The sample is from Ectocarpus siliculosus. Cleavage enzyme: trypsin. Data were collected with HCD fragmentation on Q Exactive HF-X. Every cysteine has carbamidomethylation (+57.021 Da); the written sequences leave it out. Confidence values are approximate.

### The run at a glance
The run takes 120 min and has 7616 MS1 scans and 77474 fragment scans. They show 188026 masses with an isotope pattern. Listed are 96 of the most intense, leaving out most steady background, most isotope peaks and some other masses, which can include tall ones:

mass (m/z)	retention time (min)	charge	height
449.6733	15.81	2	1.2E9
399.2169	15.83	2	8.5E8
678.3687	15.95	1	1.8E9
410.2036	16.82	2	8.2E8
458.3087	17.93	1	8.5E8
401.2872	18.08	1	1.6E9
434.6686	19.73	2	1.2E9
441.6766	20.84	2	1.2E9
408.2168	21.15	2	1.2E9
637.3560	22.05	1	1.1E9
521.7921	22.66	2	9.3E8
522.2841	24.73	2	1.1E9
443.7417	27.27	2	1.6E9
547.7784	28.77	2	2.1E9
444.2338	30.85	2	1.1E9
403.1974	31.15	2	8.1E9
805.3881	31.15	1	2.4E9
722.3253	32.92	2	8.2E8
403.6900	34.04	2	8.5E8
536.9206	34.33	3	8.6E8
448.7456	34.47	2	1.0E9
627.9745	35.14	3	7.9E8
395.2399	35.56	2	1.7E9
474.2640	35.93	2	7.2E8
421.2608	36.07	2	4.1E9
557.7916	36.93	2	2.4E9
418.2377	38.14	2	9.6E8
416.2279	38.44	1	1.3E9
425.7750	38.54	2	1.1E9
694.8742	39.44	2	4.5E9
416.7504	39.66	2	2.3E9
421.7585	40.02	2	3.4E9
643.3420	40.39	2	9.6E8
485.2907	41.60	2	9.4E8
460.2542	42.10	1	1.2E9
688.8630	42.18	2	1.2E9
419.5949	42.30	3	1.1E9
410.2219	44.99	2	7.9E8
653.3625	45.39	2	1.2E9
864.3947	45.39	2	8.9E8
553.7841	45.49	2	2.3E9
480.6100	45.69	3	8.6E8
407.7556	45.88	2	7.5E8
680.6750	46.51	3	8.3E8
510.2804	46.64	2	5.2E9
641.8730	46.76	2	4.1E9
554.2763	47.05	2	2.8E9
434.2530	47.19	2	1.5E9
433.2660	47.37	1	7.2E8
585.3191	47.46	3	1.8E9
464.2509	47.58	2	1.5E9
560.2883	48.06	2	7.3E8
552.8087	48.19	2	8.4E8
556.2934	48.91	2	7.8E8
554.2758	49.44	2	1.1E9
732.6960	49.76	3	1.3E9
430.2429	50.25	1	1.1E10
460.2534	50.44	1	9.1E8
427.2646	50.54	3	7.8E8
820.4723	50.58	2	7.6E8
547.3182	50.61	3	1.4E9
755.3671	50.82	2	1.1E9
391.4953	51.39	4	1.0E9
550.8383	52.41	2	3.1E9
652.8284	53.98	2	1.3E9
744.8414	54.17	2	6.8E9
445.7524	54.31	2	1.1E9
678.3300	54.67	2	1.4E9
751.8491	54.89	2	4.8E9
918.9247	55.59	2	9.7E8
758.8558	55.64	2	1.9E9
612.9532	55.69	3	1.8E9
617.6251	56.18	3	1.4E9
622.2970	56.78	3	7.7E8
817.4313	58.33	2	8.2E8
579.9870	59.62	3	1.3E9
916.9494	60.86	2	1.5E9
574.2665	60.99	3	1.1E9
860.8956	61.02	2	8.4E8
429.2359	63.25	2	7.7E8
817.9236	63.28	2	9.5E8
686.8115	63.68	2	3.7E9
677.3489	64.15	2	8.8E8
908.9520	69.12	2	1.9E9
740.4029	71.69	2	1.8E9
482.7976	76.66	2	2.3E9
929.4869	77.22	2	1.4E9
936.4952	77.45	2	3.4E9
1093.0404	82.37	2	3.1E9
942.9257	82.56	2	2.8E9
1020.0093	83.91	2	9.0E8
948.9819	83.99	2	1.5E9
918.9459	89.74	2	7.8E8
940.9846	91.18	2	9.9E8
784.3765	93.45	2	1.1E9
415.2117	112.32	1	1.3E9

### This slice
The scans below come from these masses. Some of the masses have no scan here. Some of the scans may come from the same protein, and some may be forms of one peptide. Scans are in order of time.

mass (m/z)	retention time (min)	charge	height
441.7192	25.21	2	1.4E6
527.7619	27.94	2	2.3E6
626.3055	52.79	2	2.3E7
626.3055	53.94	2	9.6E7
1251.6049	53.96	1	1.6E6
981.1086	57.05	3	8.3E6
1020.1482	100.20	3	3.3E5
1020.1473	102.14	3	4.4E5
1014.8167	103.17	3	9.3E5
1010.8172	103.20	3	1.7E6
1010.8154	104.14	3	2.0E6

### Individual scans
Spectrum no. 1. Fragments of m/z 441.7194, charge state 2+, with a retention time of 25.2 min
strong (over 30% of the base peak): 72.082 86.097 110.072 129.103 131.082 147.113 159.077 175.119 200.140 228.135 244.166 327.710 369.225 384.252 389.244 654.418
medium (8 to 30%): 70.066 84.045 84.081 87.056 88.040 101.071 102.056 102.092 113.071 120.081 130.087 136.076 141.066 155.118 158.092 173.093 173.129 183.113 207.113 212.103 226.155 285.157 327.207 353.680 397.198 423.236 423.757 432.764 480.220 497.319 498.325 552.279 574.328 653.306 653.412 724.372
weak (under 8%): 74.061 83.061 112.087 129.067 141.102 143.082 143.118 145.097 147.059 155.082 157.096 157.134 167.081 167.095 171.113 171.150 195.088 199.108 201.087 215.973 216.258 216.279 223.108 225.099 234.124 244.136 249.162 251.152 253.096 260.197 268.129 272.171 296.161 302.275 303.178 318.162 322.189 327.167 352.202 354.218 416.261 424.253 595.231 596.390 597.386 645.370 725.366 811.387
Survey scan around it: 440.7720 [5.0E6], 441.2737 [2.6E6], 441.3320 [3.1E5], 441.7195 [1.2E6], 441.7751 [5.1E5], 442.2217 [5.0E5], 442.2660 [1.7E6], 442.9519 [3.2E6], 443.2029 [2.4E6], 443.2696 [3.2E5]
ID: ASATETFR (0.99)
Explained peaks: 74.061 (imm T), 84.045 (imm E-H2O), 102.056 (imm E), 112.087 (imm R-NH3), 120.081 (imm F), 131.082 (a2), 141.066 (b2-H2O), 158.092 (y1-NH3), 159.077 (b2), 175.119 (y1), 212.103 (b3-H2O), 268.129 (y4-NH3 2+), 318.162 (y5-H2O 2+), 322.189 (y2), 327.167 (y5 2+), 353.680 (y6-H2O 2+), 397.198 (y7-H2O 2+), 423.236 (y3), 552.279 (y4)

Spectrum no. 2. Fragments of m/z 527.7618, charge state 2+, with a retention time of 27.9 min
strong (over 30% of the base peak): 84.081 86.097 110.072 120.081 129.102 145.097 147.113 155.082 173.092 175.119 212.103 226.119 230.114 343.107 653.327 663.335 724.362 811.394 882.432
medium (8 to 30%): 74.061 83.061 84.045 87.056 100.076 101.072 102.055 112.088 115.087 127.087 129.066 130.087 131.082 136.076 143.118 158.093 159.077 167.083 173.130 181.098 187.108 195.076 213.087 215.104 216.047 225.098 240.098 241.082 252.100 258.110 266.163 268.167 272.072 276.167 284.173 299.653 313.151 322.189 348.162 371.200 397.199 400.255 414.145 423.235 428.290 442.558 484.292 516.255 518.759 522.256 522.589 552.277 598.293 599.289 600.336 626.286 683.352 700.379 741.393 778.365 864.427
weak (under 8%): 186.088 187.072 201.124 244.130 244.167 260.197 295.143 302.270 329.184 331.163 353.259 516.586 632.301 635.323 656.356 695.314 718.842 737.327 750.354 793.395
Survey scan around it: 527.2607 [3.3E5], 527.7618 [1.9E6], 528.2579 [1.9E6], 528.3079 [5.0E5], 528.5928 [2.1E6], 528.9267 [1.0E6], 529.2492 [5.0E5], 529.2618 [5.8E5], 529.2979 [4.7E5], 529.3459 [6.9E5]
Against scan 1, this peptide measures about 172.08 Da heavier. Recurring here: that scan's y1, y2, y3 and y4. Moved by the same mass: that scan's b2 to 331.163 (b4 here).
ID: ATASATETFR (0.99)
Explained peaks: 74.061 (imm T), 84.045 (imm E-H2O), 102.055 (imm E), 112.088 (imm R-NH3), 120.081 (imm F), 145.097 (a2), 155.082 (b2-H2O), 158.093 (y1-NH3), 173.092 (b2), 175.119 (y1), 212.103 (int. ASA-H2O), 226.119 (b3-H2O), 230.114 (int. ASA), 244.130 (b3), 313.151 (b4-H2O), 322.189 (y2), 331.163 (b4), 397.199 (y7-H2O 2+), 423.235 (y3), 518.759 (parent-H2O 2+), 552.277 (y4), 653.327 (y5), 724.362 (y6), 811.394 (y7), 864.427 (y8-H2O), 882.432 (y8)

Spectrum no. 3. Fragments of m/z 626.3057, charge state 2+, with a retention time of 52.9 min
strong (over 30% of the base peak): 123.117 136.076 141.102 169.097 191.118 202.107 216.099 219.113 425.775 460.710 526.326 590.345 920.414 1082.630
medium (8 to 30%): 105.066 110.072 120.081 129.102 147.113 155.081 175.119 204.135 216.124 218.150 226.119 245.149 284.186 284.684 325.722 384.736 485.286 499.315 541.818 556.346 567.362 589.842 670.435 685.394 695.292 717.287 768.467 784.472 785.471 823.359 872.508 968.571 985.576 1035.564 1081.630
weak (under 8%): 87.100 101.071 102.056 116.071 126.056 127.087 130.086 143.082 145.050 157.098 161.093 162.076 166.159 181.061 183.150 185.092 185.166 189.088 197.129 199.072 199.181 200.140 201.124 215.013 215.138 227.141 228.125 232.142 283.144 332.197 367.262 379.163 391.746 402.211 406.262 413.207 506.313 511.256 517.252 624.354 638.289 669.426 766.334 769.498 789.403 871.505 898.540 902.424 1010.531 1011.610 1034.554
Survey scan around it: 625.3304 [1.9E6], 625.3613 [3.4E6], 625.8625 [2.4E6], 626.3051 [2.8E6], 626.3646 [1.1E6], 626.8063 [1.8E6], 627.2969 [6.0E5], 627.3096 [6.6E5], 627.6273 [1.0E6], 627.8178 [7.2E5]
ID: AFLPGAGSMTN(+0.98)GK (0.90)
Explained peaks: 120.081 (imm F), 129.102 (y1-H2O), 130.086 (y1-NH3), 147.113 (y1), 191.118 (a2), 204.135 (y2), 216.099 (int. AGS), 219.113 (b2), 226.119 (int. PGA), 332.197 (b3), 460.710 (y10 2+), 517.252 (y11 2+), 638.289 (y6), 766.334 (y8), 823.359 (y9), 920.414 (y10)

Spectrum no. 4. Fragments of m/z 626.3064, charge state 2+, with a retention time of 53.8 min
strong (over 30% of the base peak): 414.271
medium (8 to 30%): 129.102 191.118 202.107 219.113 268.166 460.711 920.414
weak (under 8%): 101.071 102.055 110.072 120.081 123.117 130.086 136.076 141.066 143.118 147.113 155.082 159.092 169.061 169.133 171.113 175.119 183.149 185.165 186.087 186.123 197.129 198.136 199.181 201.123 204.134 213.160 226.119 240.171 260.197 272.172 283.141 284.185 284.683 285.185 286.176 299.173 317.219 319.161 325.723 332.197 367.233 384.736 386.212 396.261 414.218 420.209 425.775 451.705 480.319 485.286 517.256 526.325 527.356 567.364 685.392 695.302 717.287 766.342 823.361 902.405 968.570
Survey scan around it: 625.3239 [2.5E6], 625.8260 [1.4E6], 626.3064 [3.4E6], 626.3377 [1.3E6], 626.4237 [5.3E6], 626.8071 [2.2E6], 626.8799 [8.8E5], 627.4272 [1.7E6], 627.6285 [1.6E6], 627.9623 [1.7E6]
Same precursor as scan 3. Shared peaks include that scan's b3, y1, y2, y8, y9, y10, y10 2+ and y11 2+.
ID: AFLPGAGSMTN(+0.98)GK (0.99)
Explained peaks: 120.081 (imm F), 129.102 (y1-H2O), 130.086 (y1-NH3), 147.113 (y1), 186.087 (int. GAG), 186.123 (y2-H2O), 191.118 (a2), 204.134 (y2), 219.113 (b2), 226.119 (int. PGA), 268.166 (int. LPG), 283.141 (int. PGAG), 319.161 (y3), 332.197 (b3), 420.209 (y4), 451.705 (y10-H2O 2+), 460.711 (y10 2+), 517.256 (y11 2+), 695.302 (y7), 766.342 (y8), 823.361 (y9), 902.405 (y10-H2O), 920.414 (y10)

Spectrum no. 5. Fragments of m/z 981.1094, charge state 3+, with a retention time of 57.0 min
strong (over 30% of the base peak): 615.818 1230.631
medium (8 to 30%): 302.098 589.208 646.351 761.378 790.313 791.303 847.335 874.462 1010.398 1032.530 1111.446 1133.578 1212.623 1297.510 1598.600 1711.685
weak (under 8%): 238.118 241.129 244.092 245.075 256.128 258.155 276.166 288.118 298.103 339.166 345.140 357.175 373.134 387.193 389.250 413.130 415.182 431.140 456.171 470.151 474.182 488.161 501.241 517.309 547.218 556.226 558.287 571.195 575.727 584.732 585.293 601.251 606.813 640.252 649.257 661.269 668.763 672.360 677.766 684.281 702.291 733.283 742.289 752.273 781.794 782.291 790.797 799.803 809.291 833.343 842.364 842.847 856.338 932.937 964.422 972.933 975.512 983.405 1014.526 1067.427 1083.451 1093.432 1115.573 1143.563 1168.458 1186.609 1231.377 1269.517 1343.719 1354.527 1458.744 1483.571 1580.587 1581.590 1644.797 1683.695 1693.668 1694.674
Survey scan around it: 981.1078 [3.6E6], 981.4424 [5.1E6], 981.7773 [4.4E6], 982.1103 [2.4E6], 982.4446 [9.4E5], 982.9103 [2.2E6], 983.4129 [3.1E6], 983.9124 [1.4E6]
ID: TRENCEGYTGEGEDLPTGTLDEQITR (0.99)
Explained peaks: 238.118 (int. PTG-H2O), 241.129 (b2-NH3), 244.092 (int. EN), 245.075 (int. ED), 256.128 (int. PTG), 258.155 (b2), 276.166 (y2), 288.118 (int. TGE), 302.098 (int. GED), 345.140 (int. TGEG), 357.175 (int. PTGT), 373.134 (int. DEQ), 387.193 (b3), 389.250 (y3), 415.182 (int. GEDL), 431.140 (int. EGED), 501.241 (b4), 517.309 (y4), 547.218 (b9-H2O 2+), 556.226 (b9 2+), 558.287 (y10-H2O 2+), 575.727 (b10-H2O 2+), 584.732 (b10 2+), 606.813 (y11-H2O 2+), 615.818 (y11 2+), 640.252 (b11-H2O 2+), 646.351 (y5), 649.257 (b11 2+), 661.269 (b5), 668.763 (b12-H2O 2+), 672.360 (y12 2+), 677.766 (b12 2+), 733.283 (b13-H2O 2+), 742.289 (b13 2+), 761.378 (y6), 790.313 (b6), 790.797 (b14-H2O 2+), 791.303 (b14-H2O 2+ M+1), 799.803 (b14 2+), 847.335 (b7), 856.338 (b15 2+), 874.462 (y7), 975.512 (y8), 1010.398 (b8), 1014.526 (y9-H2O), 1032.530 (y9), 1083.451 (a9), 1093.432 (b9-H2O), 1111.446 (b9), 1115.573 (y10-H2O), 1133.578 (y10), 1168.458 (b10), 1212.623 (y11-H2O), 1230.631 (y11), 1269.517 (a11), 1297.510 (b11), 1343.719 (y12), 1354.527 (b12), 1458.744 (y13), 1483.571 (b13), 1580.587 (b14-H2O), 1581.590 (b14-H2O M+1), 1598.600 (b14), 1644.797 (y15), 1683.695 (a15), 1693.668 (b15-H2O), 1694.674 (b15-H2O M+1), 1711.685 (b15)

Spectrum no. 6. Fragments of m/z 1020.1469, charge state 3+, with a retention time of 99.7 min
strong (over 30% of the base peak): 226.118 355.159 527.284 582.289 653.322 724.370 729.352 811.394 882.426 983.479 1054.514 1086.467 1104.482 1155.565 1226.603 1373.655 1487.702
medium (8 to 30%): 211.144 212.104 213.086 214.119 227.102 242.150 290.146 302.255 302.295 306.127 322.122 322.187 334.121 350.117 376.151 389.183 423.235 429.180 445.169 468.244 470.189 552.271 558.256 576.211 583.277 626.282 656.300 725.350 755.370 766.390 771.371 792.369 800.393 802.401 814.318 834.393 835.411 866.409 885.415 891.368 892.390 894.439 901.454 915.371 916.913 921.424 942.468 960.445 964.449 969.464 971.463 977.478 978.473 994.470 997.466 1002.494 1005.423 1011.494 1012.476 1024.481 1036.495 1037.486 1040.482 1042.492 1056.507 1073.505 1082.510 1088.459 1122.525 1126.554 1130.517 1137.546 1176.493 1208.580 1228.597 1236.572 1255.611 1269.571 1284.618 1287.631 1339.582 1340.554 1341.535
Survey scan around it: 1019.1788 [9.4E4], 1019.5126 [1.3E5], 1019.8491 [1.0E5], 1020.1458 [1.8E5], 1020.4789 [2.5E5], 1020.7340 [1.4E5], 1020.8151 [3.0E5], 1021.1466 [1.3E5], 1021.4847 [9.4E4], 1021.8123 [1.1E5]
Compared with scan 2, this peptide measures about 2003.91 Da heavier. Shared peaks include that scan's y2, y3, y4, y5, y6, y7 and y8.
ID: M(+15.99)WPEW(+31.99)LNVPQELNFATATASATETFR (0.65) / MW(+15.99)PEW(+31.99)LNVPQELNFATATASATETFR (0.15) / anything else (0.20)
Explained peaks for the first candidate: 214.119 (int. NV), 226.118 (int. PQ), 227.102 (int. PE), 306.127 (a2), 322.187 (y2), 334.121 (b2), 355.159 (int. PQE), 423.235 (y3), 445.169 (int. PEW(+31.99)), 468.244 (int. PQEL), 552.271 (y4), 558.256 (int. PEW(+31.99)L), 582.289 (int. PQELN), 653.322 (y5), 724.370 (y6), 729.352 (int. PQELNF), 771.371 (int. PEW(+31.99)LNV), 811.394 (y7), 882.426 (y8), 891.368 (b6), 969.464 (y18-NH3 2+), 983.479 (y9), 1005.423 (b7), 1036.495 (y10-H2O), 1037.486 (y10-NH3), 1040.482 (b8-CH4SO), 1054.514 (y10), 1086.467 (b8-H2O), 1104.482 (b8), 1137.546 (y11-H2O), 1155.565 (y11), 1208.580 (y12-H2O), 1226.603 (y12), 1373.655 (y13), 1487.702 (y14)

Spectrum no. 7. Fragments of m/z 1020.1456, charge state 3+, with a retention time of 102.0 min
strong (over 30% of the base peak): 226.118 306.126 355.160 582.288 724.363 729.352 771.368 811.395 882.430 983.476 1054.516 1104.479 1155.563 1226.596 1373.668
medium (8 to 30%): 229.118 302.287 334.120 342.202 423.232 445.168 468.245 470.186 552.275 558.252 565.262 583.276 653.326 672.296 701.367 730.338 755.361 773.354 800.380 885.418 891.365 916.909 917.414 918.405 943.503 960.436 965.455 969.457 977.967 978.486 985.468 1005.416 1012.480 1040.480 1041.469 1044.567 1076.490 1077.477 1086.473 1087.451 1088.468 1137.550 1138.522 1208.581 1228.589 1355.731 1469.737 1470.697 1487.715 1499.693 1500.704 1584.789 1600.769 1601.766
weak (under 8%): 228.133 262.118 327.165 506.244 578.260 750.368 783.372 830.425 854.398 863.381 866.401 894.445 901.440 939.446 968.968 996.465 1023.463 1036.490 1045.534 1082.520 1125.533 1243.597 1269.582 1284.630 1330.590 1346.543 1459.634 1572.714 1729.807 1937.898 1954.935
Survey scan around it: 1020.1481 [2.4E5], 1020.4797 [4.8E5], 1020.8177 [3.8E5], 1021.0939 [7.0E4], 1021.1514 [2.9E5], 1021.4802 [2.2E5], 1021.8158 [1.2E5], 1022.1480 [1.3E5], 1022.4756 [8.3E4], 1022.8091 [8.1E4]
Relative to scan 2, this peptide measures about 2003.91 Da heavier. Recurring here: that scan's y3, y4, y5, y6, y7 and y8.
ID: M(+15.99)WPEW(+31.99)LNVPQELNFATATASATETFR (0.60) / MW(+15.99)PEW(+31.99)LNVPQELNFATATASATETFR (0.25) / anything else (0.15)
Explained peaks for the first candidate: 226.118 (int. PQ), 228.133 (int. LN), 262.118 (int. NF), 306.126 (a2), 327.165 (y5 2+), 334.120 (b2), 355.160 (int. PQE), 423.232 (y3), 445.168 (int. PEW(+31.99)), 468.245 (int. PQEL), 552.275 (y4), 558.252 (int. PEW(+31.99)L), 582.288 (int. PQELN), 653.326 (y5), 672.296 (int. PEW(+31.99)LN), 724.363 (y6), 729.352 (int. PQELNF), 771.368 (int. PEW(+31.99)LNV), 811.395 (y7), 882.430 (y8), 891.365 (b6), 965.455 (y9-H2O), 968.968 (y18-H2O 2+), 969.457 (y18-NH3 2+), 977.967 (y18 2+), 983.476 (y9), 1005.416 (b7), 1036.490 (y10-H2O), 1040.480 (b8-CH4SO), 1054.516 (y10), 1076.490 (a8), 1086.473 (b8-H2O), 1087.451 (b8-NH3), 1104.479 (b8), 1137.550 (y11-H2O), 1138.522 (y11-NH3), 1155.563 (y11), 1208.581 (y12-H2O), 1226.596 (y12), 1373.668 (y13), 1470.697 (y14-NH3), 1487.715 (y14), 1600.769 (y15), 1601.766 (y15 M+1), 1729.807 (y16), 1937.898 (y18-NH3), 1954.935 (y18)

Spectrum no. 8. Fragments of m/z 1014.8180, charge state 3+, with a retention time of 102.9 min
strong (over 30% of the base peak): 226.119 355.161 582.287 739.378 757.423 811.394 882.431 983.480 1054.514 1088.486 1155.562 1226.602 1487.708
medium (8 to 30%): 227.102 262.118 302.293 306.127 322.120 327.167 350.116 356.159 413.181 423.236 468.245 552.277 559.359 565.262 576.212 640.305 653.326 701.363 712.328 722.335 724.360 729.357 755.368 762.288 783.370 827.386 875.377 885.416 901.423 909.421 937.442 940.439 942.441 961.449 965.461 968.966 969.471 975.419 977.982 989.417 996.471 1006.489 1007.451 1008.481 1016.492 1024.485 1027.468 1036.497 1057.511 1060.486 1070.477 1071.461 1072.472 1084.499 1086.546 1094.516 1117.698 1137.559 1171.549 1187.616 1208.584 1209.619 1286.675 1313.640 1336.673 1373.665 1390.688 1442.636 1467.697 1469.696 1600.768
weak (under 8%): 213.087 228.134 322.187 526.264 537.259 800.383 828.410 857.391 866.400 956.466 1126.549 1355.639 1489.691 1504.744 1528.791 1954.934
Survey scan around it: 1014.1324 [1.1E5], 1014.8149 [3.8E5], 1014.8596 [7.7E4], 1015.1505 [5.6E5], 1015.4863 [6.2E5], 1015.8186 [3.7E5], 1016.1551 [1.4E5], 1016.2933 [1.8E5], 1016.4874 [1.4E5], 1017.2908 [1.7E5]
Compared with scan 2, this peptide measures about 1987.92 Da heavier. The peaks in common include scan 2's y2, y3, y4, y5, y6, y7 and y8.
ID: M(+15.99)W(+15.99)PEWLNVPQELNFATATASATETFR (0.75) / anything else (0.25)
Explained peaks: 226.119 (int. PQ), 227.102 (int. PE), 228.134 (int. LN), 262.118 (int. NF), 322.120 (a2), 322.187 (y2), 327.167 (y5 2+), 350.116 (b2), 355.161 (int. PQE), 413.181 (int. PEW), 423.236 (y3), 468.245 (int. PQEL), 526.264 (int. PEWL), 552.277 (y4), 576.212 (b4), 582.287 (int. PQELN), 640.305 (int. PEWLN), 653.326 (y5), 724.360 (y6), 729.357 (int. PQELNF), 739.378 (int. PEWLNV), 762.288 (b5), 811.394 (y7), 875.377 (b6), 882.431 (y8), 965.461 (y9-H2O), 968.966 (y18-H2O 2+), 969.471 (y18-NH3 2+), 977.982 (y18 2+), 983.480 (y9), 989.417 (b7), 1024.485 (b8-CH4SO), 1036.497 (y10-H2O), 1054.514 (y10), 1060.486 (a8), 1070.477 (b8-H2O), 1071.461 (b8-NH3), 1072.472 (b8-NH3 M+1), 1088.486 (b8), 1137.559 (y11-H2O), 1155.562 (y11), 1208.584 (y12-H2O), 1226.602 (y12), 1373.665 (y13), 1442.636 (b11), 1469.696 (y14-H2O), 1487.708 (y14), 1954.934 (y18)

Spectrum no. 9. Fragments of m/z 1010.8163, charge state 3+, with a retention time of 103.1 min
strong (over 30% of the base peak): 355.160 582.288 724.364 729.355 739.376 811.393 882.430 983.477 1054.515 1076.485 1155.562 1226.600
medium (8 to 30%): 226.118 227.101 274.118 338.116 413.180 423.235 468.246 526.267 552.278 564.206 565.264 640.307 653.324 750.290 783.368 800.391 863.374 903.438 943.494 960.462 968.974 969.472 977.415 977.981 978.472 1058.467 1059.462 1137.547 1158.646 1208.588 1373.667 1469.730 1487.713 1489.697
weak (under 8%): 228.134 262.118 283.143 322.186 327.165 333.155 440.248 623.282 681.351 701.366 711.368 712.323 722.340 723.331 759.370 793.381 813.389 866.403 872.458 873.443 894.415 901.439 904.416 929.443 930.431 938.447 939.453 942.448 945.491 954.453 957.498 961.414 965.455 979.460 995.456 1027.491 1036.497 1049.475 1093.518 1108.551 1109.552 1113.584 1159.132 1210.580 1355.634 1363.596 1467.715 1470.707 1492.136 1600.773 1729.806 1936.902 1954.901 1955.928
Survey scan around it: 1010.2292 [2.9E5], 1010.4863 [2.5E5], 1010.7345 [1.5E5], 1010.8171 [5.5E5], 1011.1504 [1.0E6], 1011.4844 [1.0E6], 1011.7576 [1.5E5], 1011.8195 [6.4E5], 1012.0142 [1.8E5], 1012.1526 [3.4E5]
Against scan 2, the neutral mass is about 1975.92 Da heavier. Shared peaks include that scan's y2, y3, y4, y5, y6, y7 and y8.
ID: M(+15.99)W(+3.99)PEWLNVPQELNFATATASATETFR (0.90)
Explained peaks: 226.118 (int. PQ), 227.101 (int. PE), 228.134 (int. LN), 262.118 (int. NF), 274.118 (b2-CH4SO), 322.186 (y2), 327.165 (y5 2+), 333.155 (int. NFA), 338.116 (b2), 355.160 (int. PQE), 413.180 (int. PEW), 423.235 (y3), 468.246 (int. PQEL), 526.267 (int. PEWL), 552.278 (y4), 564.206 (b4), 582.288 (int. PQELN), 640.307 (int. PEWLN), 653.324 (y5), 724.364 (y6), 729.355 (int. PQELNF), 739.376 (int. PEWLNV), 750.290 (b5), 793.381 (y7-H2O), 811.393 (y7), 863.374 (b6), 882.430 (y8), 929.443 (y17 2+), 968.974 (y18-H2O 2+), 969.472 (y18-NH3 2+), 977.415 (b7), 977.981 (y18 2+), 983.477 (y9), 1036.497 (y10-H2O), 1054.515 (y10), 1058.467 (b8-H2O), 1059.462 (b8-NH3), 1076.485 (b8), 1137.547 (y11-H2O), 1155.562 (y11), 1208.588 (y12-H2O), 1226.600 (y12), 1373.667 (y13), 1487.713 (y14)

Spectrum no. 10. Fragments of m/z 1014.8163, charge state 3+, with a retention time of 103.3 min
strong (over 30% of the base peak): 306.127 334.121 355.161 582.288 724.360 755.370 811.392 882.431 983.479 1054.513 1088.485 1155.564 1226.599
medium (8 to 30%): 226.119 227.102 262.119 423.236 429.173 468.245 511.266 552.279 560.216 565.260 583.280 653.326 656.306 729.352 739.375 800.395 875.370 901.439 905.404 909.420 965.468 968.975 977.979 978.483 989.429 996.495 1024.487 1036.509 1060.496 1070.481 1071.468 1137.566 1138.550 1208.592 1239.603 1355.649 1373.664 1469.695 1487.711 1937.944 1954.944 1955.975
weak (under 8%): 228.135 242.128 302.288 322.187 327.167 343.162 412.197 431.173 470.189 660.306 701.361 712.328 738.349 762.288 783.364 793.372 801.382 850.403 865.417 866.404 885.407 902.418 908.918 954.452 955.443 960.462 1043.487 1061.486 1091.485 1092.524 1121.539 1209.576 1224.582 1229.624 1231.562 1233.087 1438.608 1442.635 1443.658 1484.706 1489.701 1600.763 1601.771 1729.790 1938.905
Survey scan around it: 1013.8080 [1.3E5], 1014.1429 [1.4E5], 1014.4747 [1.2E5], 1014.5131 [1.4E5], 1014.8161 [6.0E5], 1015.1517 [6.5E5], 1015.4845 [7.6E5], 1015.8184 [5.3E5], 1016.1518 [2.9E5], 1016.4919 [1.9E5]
Compared with scan 9, the neutral mass is about 12.00 Da heavier. Shared peaks include that scan's y8, y9, y10, y11, y12, y13, y14 and y18 2+. Shifted by that mass: scan 9's b5 to 762.288, b6 to 875.370, b8 to 1088.485.
ID: M(+15.99)WPEW(+15.99)LNVPQELNFATATASATETFR (0.65) / MW(+15.99)PEW(+15.99)LNVPQELNFATATASATETFR (0.25)
Explained peaks for the first candidate: 226.119 (int. PQ), 227.102 (int. PE), 228.135 (int. LN), 262.119 (int. NF), 306.127 (a2), 322.187 (y2), 327.167 (y5 2+), 334.121 (b2), 355.161 (int. PQE), 423.236 (y3), 429.173 (int. PEW(+15.99)), 431.173 (b3), 468.245 (int. PQEL), 552.279 (y4), 560.216 (b4), 582.288 (int. PQELN), 653.326 (y5), 656.306 (int. PEW(+15.99)LN), 724.360 (y6), 729.352 (int. PQELNF), 755.370 (int. PEW(+15.99)LNV), 762.288 (b5), 811.392 (y7), 865.417 (y16 2+), 875.370 (b6), 882.431 (y8), 965.468 (y9-H2O), 968.975 (y18-H2O 2+), 977.979 (y18 2+), 978.483 (y18 2+ M+1), 983.479 (y9), 1024.487 (b8-CH4SO), 1036.509 (y10-H2O), 1054.513 (y10), 1060.496 (a8), 1070.481 (b8-H2O), 1071.468 (b8-NH3), 1088.485 (b8), 1121.539 (b9-CH4SO), 1155.564 (y11), 1208.592 (y12-H2O), 1209.576 (y12-NH3), 1226.599 (y12), 1355.649 (y13-H2O), 1373.664 (y13), 1442.635 (b11), 1469.695 (y14-H2O), 1487.711 (y14), 1954.944 (y18)

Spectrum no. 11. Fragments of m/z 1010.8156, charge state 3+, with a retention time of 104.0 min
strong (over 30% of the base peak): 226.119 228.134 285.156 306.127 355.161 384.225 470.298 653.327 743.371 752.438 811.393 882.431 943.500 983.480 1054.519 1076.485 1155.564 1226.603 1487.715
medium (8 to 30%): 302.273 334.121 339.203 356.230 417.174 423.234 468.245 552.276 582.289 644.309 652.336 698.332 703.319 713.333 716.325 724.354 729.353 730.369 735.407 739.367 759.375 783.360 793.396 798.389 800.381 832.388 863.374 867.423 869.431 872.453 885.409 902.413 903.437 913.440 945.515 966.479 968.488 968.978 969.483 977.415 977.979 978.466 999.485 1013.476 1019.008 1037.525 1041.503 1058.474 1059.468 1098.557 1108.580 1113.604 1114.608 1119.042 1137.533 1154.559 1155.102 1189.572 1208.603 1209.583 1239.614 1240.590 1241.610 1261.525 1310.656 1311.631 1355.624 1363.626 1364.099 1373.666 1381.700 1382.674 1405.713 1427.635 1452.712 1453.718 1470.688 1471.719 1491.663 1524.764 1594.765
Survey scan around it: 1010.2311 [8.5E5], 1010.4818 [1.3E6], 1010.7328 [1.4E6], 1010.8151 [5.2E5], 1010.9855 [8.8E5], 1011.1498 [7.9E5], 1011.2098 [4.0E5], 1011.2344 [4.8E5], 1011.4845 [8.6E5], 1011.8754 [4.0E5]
Same precursor as scan 9. A modification may sit on another residue here, which would move the fragments between the two sites. Recurring here: scan 9's y8, y9, y10, y11, y12, y13, y14 and y18 2+.
ID: M(+15.99)WPEW(+3.99)LNVPQELNFATATASATETFR (0.50) / MW(+15.99)PEW(+3.99)LNVPQELNFATATASATETFR (0.30) / anything else (0.20)
Explained peaks for the first candidate: 226.119 (int. PQ), 228.134 (int. LN), 306.127 (a2), 334.121 (b2), 355.161 (int. PQE), 417.174 (int. PEW(+3.99)), 423.234 (y3), 468.245 (int. PQEL), 552.276 (y4), 582.289 (int. PQELN), 653.327 (y5), 724.354 (y6), 729.353 (int. PQELNF), 743.371 (int. PEW(+3.99)LNV), 811.393 (y7), 863.374 (b6), 867.423 (y23 3+), 882.431 (y8), 968.978 (y18-H2O 2+), 969.483 (y18-H2O 2+ M+1), 977.415 (b7), 977.979 (y18 2+), 983.480 (y9), 1019.008 (y19-NH3 2+), 1054.519 (y10), 1058.474 (b8-H2O), 1059.468 (b8-NH3), 1076.485 (b8), 1155.564 (y11), 1209.583 (y12-NH3), 1226.603 (y12), 1373.666 (y13), 1470.688 (y14-NH3), 1487.715 (y14)

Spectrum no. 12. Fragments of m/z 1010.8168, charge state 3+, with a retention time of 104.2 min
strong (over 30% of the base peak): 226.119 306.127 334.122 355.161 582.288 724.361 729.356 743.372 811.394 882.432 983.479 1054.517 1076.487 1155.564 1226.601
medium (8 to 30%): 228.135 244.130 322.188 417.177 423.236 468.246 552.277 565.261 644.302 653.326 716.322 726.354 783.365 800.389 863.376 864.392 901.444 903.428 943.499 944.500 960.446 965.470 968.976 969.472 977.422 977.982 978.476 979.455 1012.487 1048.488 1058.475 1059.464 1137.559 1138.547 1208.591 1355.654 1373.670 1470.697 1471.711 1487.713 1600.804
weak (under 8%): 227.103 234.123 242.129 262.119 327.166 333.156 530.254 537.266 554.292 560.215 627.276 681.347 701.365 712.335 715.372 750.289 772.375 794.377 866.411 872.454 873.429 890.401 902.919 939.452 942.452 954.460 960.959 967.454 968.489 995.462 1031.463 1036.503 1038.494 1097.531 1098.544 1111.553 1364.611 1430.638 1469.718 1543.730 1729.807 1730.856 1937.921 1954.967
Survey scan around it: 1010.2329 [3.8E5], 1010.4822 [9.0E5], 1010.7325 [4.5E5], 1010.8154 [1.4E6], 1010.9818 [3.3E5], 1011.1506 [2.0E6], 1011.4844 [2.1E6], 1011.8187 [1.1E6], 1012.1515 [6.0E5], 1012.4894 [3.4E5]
The same precursor as scan 9. A modification may sit on another residue here, which would move the fragments between the two sites. Shared peaks include scan 9's y8, y9, y10, y11, y12, y13, y14 and y18 2+.
ID: M(+15.99)WPEW(+3.99)LNVPQELNFATATASATETFR (0.60) / MW(+15.99)PEW(+3.99)LNVPQELNFATATASATETFR (0.25)
Explained peaks for the first candidate: 226.119 (int. PQ), 227.103 (int. PE), 228.135 (int. LN), 234.123 (int. NF-CO), 244.130 (int. ATA), 262.119 (int. NF), 306.127 (a2), 322.188 (y2), 327.166 (y5 2+), 333.156 (int. NFA), 334.122 (b2), 355.161 (int. PQE), 417.177 (int. PEW(+3.99)), 423.236 (y3), 468.246 (int. PQEL), 552.277 (y4), 560.215 (b4), 582.288 (int. PQELN), 644.302 (int. PEW(+3.99)LN), 653.326 (y5), 724.361 (y6), 729.356 (int. PQELNF), 743.372 (int. PEW(+3.99)LNV), 750.289 (b5), 811.394 (y7), 863.376 (b6), 882.432 (y8), 965.470 (y9-H2O), 968.976 (y18-H2O 2+), 969.472 (y18-NH3 2+), 977.422 (b7), 977.982 (y18 2+), 978.476 (y18 2+ M+1), 983.479 (y9), 1012.487 (b8-CH4SO), 1036.503 (y10-H2O), 1048.488 (a8), 1054.517 (y10), 1058.475 (b8-H2O), 1059.464 (b8-NH3), 1076.487 (b8), 1137.559 (y11-H2O), 1138.547 (y11-NH3), 1155.564 (y11), 1208.591 (y12-H2O), 1226.601 (y12), 1355.654 (y13-H2O), 1373.670 (y13), 1430.638 (b11), 1470.697 (y14-NH3), 1471.711 (y14-NH3 M+1), 1487.713 (y14), 1543.730 (b12), 1600.804 (y15), 1937.921 (y18-NH3), 1954.967 (y18)

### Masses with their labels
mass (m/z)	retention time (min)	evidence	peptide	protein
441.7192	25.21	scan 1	ASATETFR	Uncharacterized protein (D8LCE7)
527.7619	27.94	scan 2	ATASATETFR	Uncharacterized protein (D8LCE7)
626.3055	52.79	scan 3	AFLPGAGSMTN(+0.98)GK	Uncharacterized protein (D8LCE7)
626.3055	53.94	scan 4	AFLPGAGSMTN(+0.98)GK	Uncharacterized protein (D8LCE7)
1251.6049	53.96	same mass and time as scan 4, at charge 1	AFLPGAGSMTN(+0.98)GK	Uncharacterized protein (D8LCE7)
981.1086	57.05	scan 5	TRENCEGYTGEGEDLPTGTLDEQITR	Uncharacterized protein (D8LCE7)
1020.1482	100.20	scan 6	M(+15.99)WPEW(+31.99)LNVPQELNFATATASATETFR (site uncertain)	Uncharacterized protein (D8LCE7)
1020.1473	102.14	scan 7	M(+15.99)WPEW(+31.99)LNVPQELNFATATASATETFR (site uncertain)	Uncharacterized protein (D8LCE7)
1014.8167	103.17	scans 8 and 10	M(+15.99)W(+15.99)PEWLNVPQELNFATATASATETFR (uncertain)	Uncharacterized protein (D8LCE7), if the peptide is right
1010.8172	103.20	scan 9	M(+15.99)W(+3.99)PEWLNVPQELNFATATASATETFR	Uncharacterized protein (D8LCE7)
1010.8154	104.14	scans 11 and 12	M(+15.99)WPEW(+3.99)LNVPQELNFATATASATETFR (site uncertain)	Uncharacterized protein (D8LCE7)

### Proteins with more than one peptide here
- Scans 1, 2, 3, 4, 5, 6, 7, 9, 10, 11 and 12: 5 peptides of Uncharacterized protein (Esi_0103_0021, D8LCE7). These scans cover residues 94-158 of its 430 residues. Scan 8 may belong here too.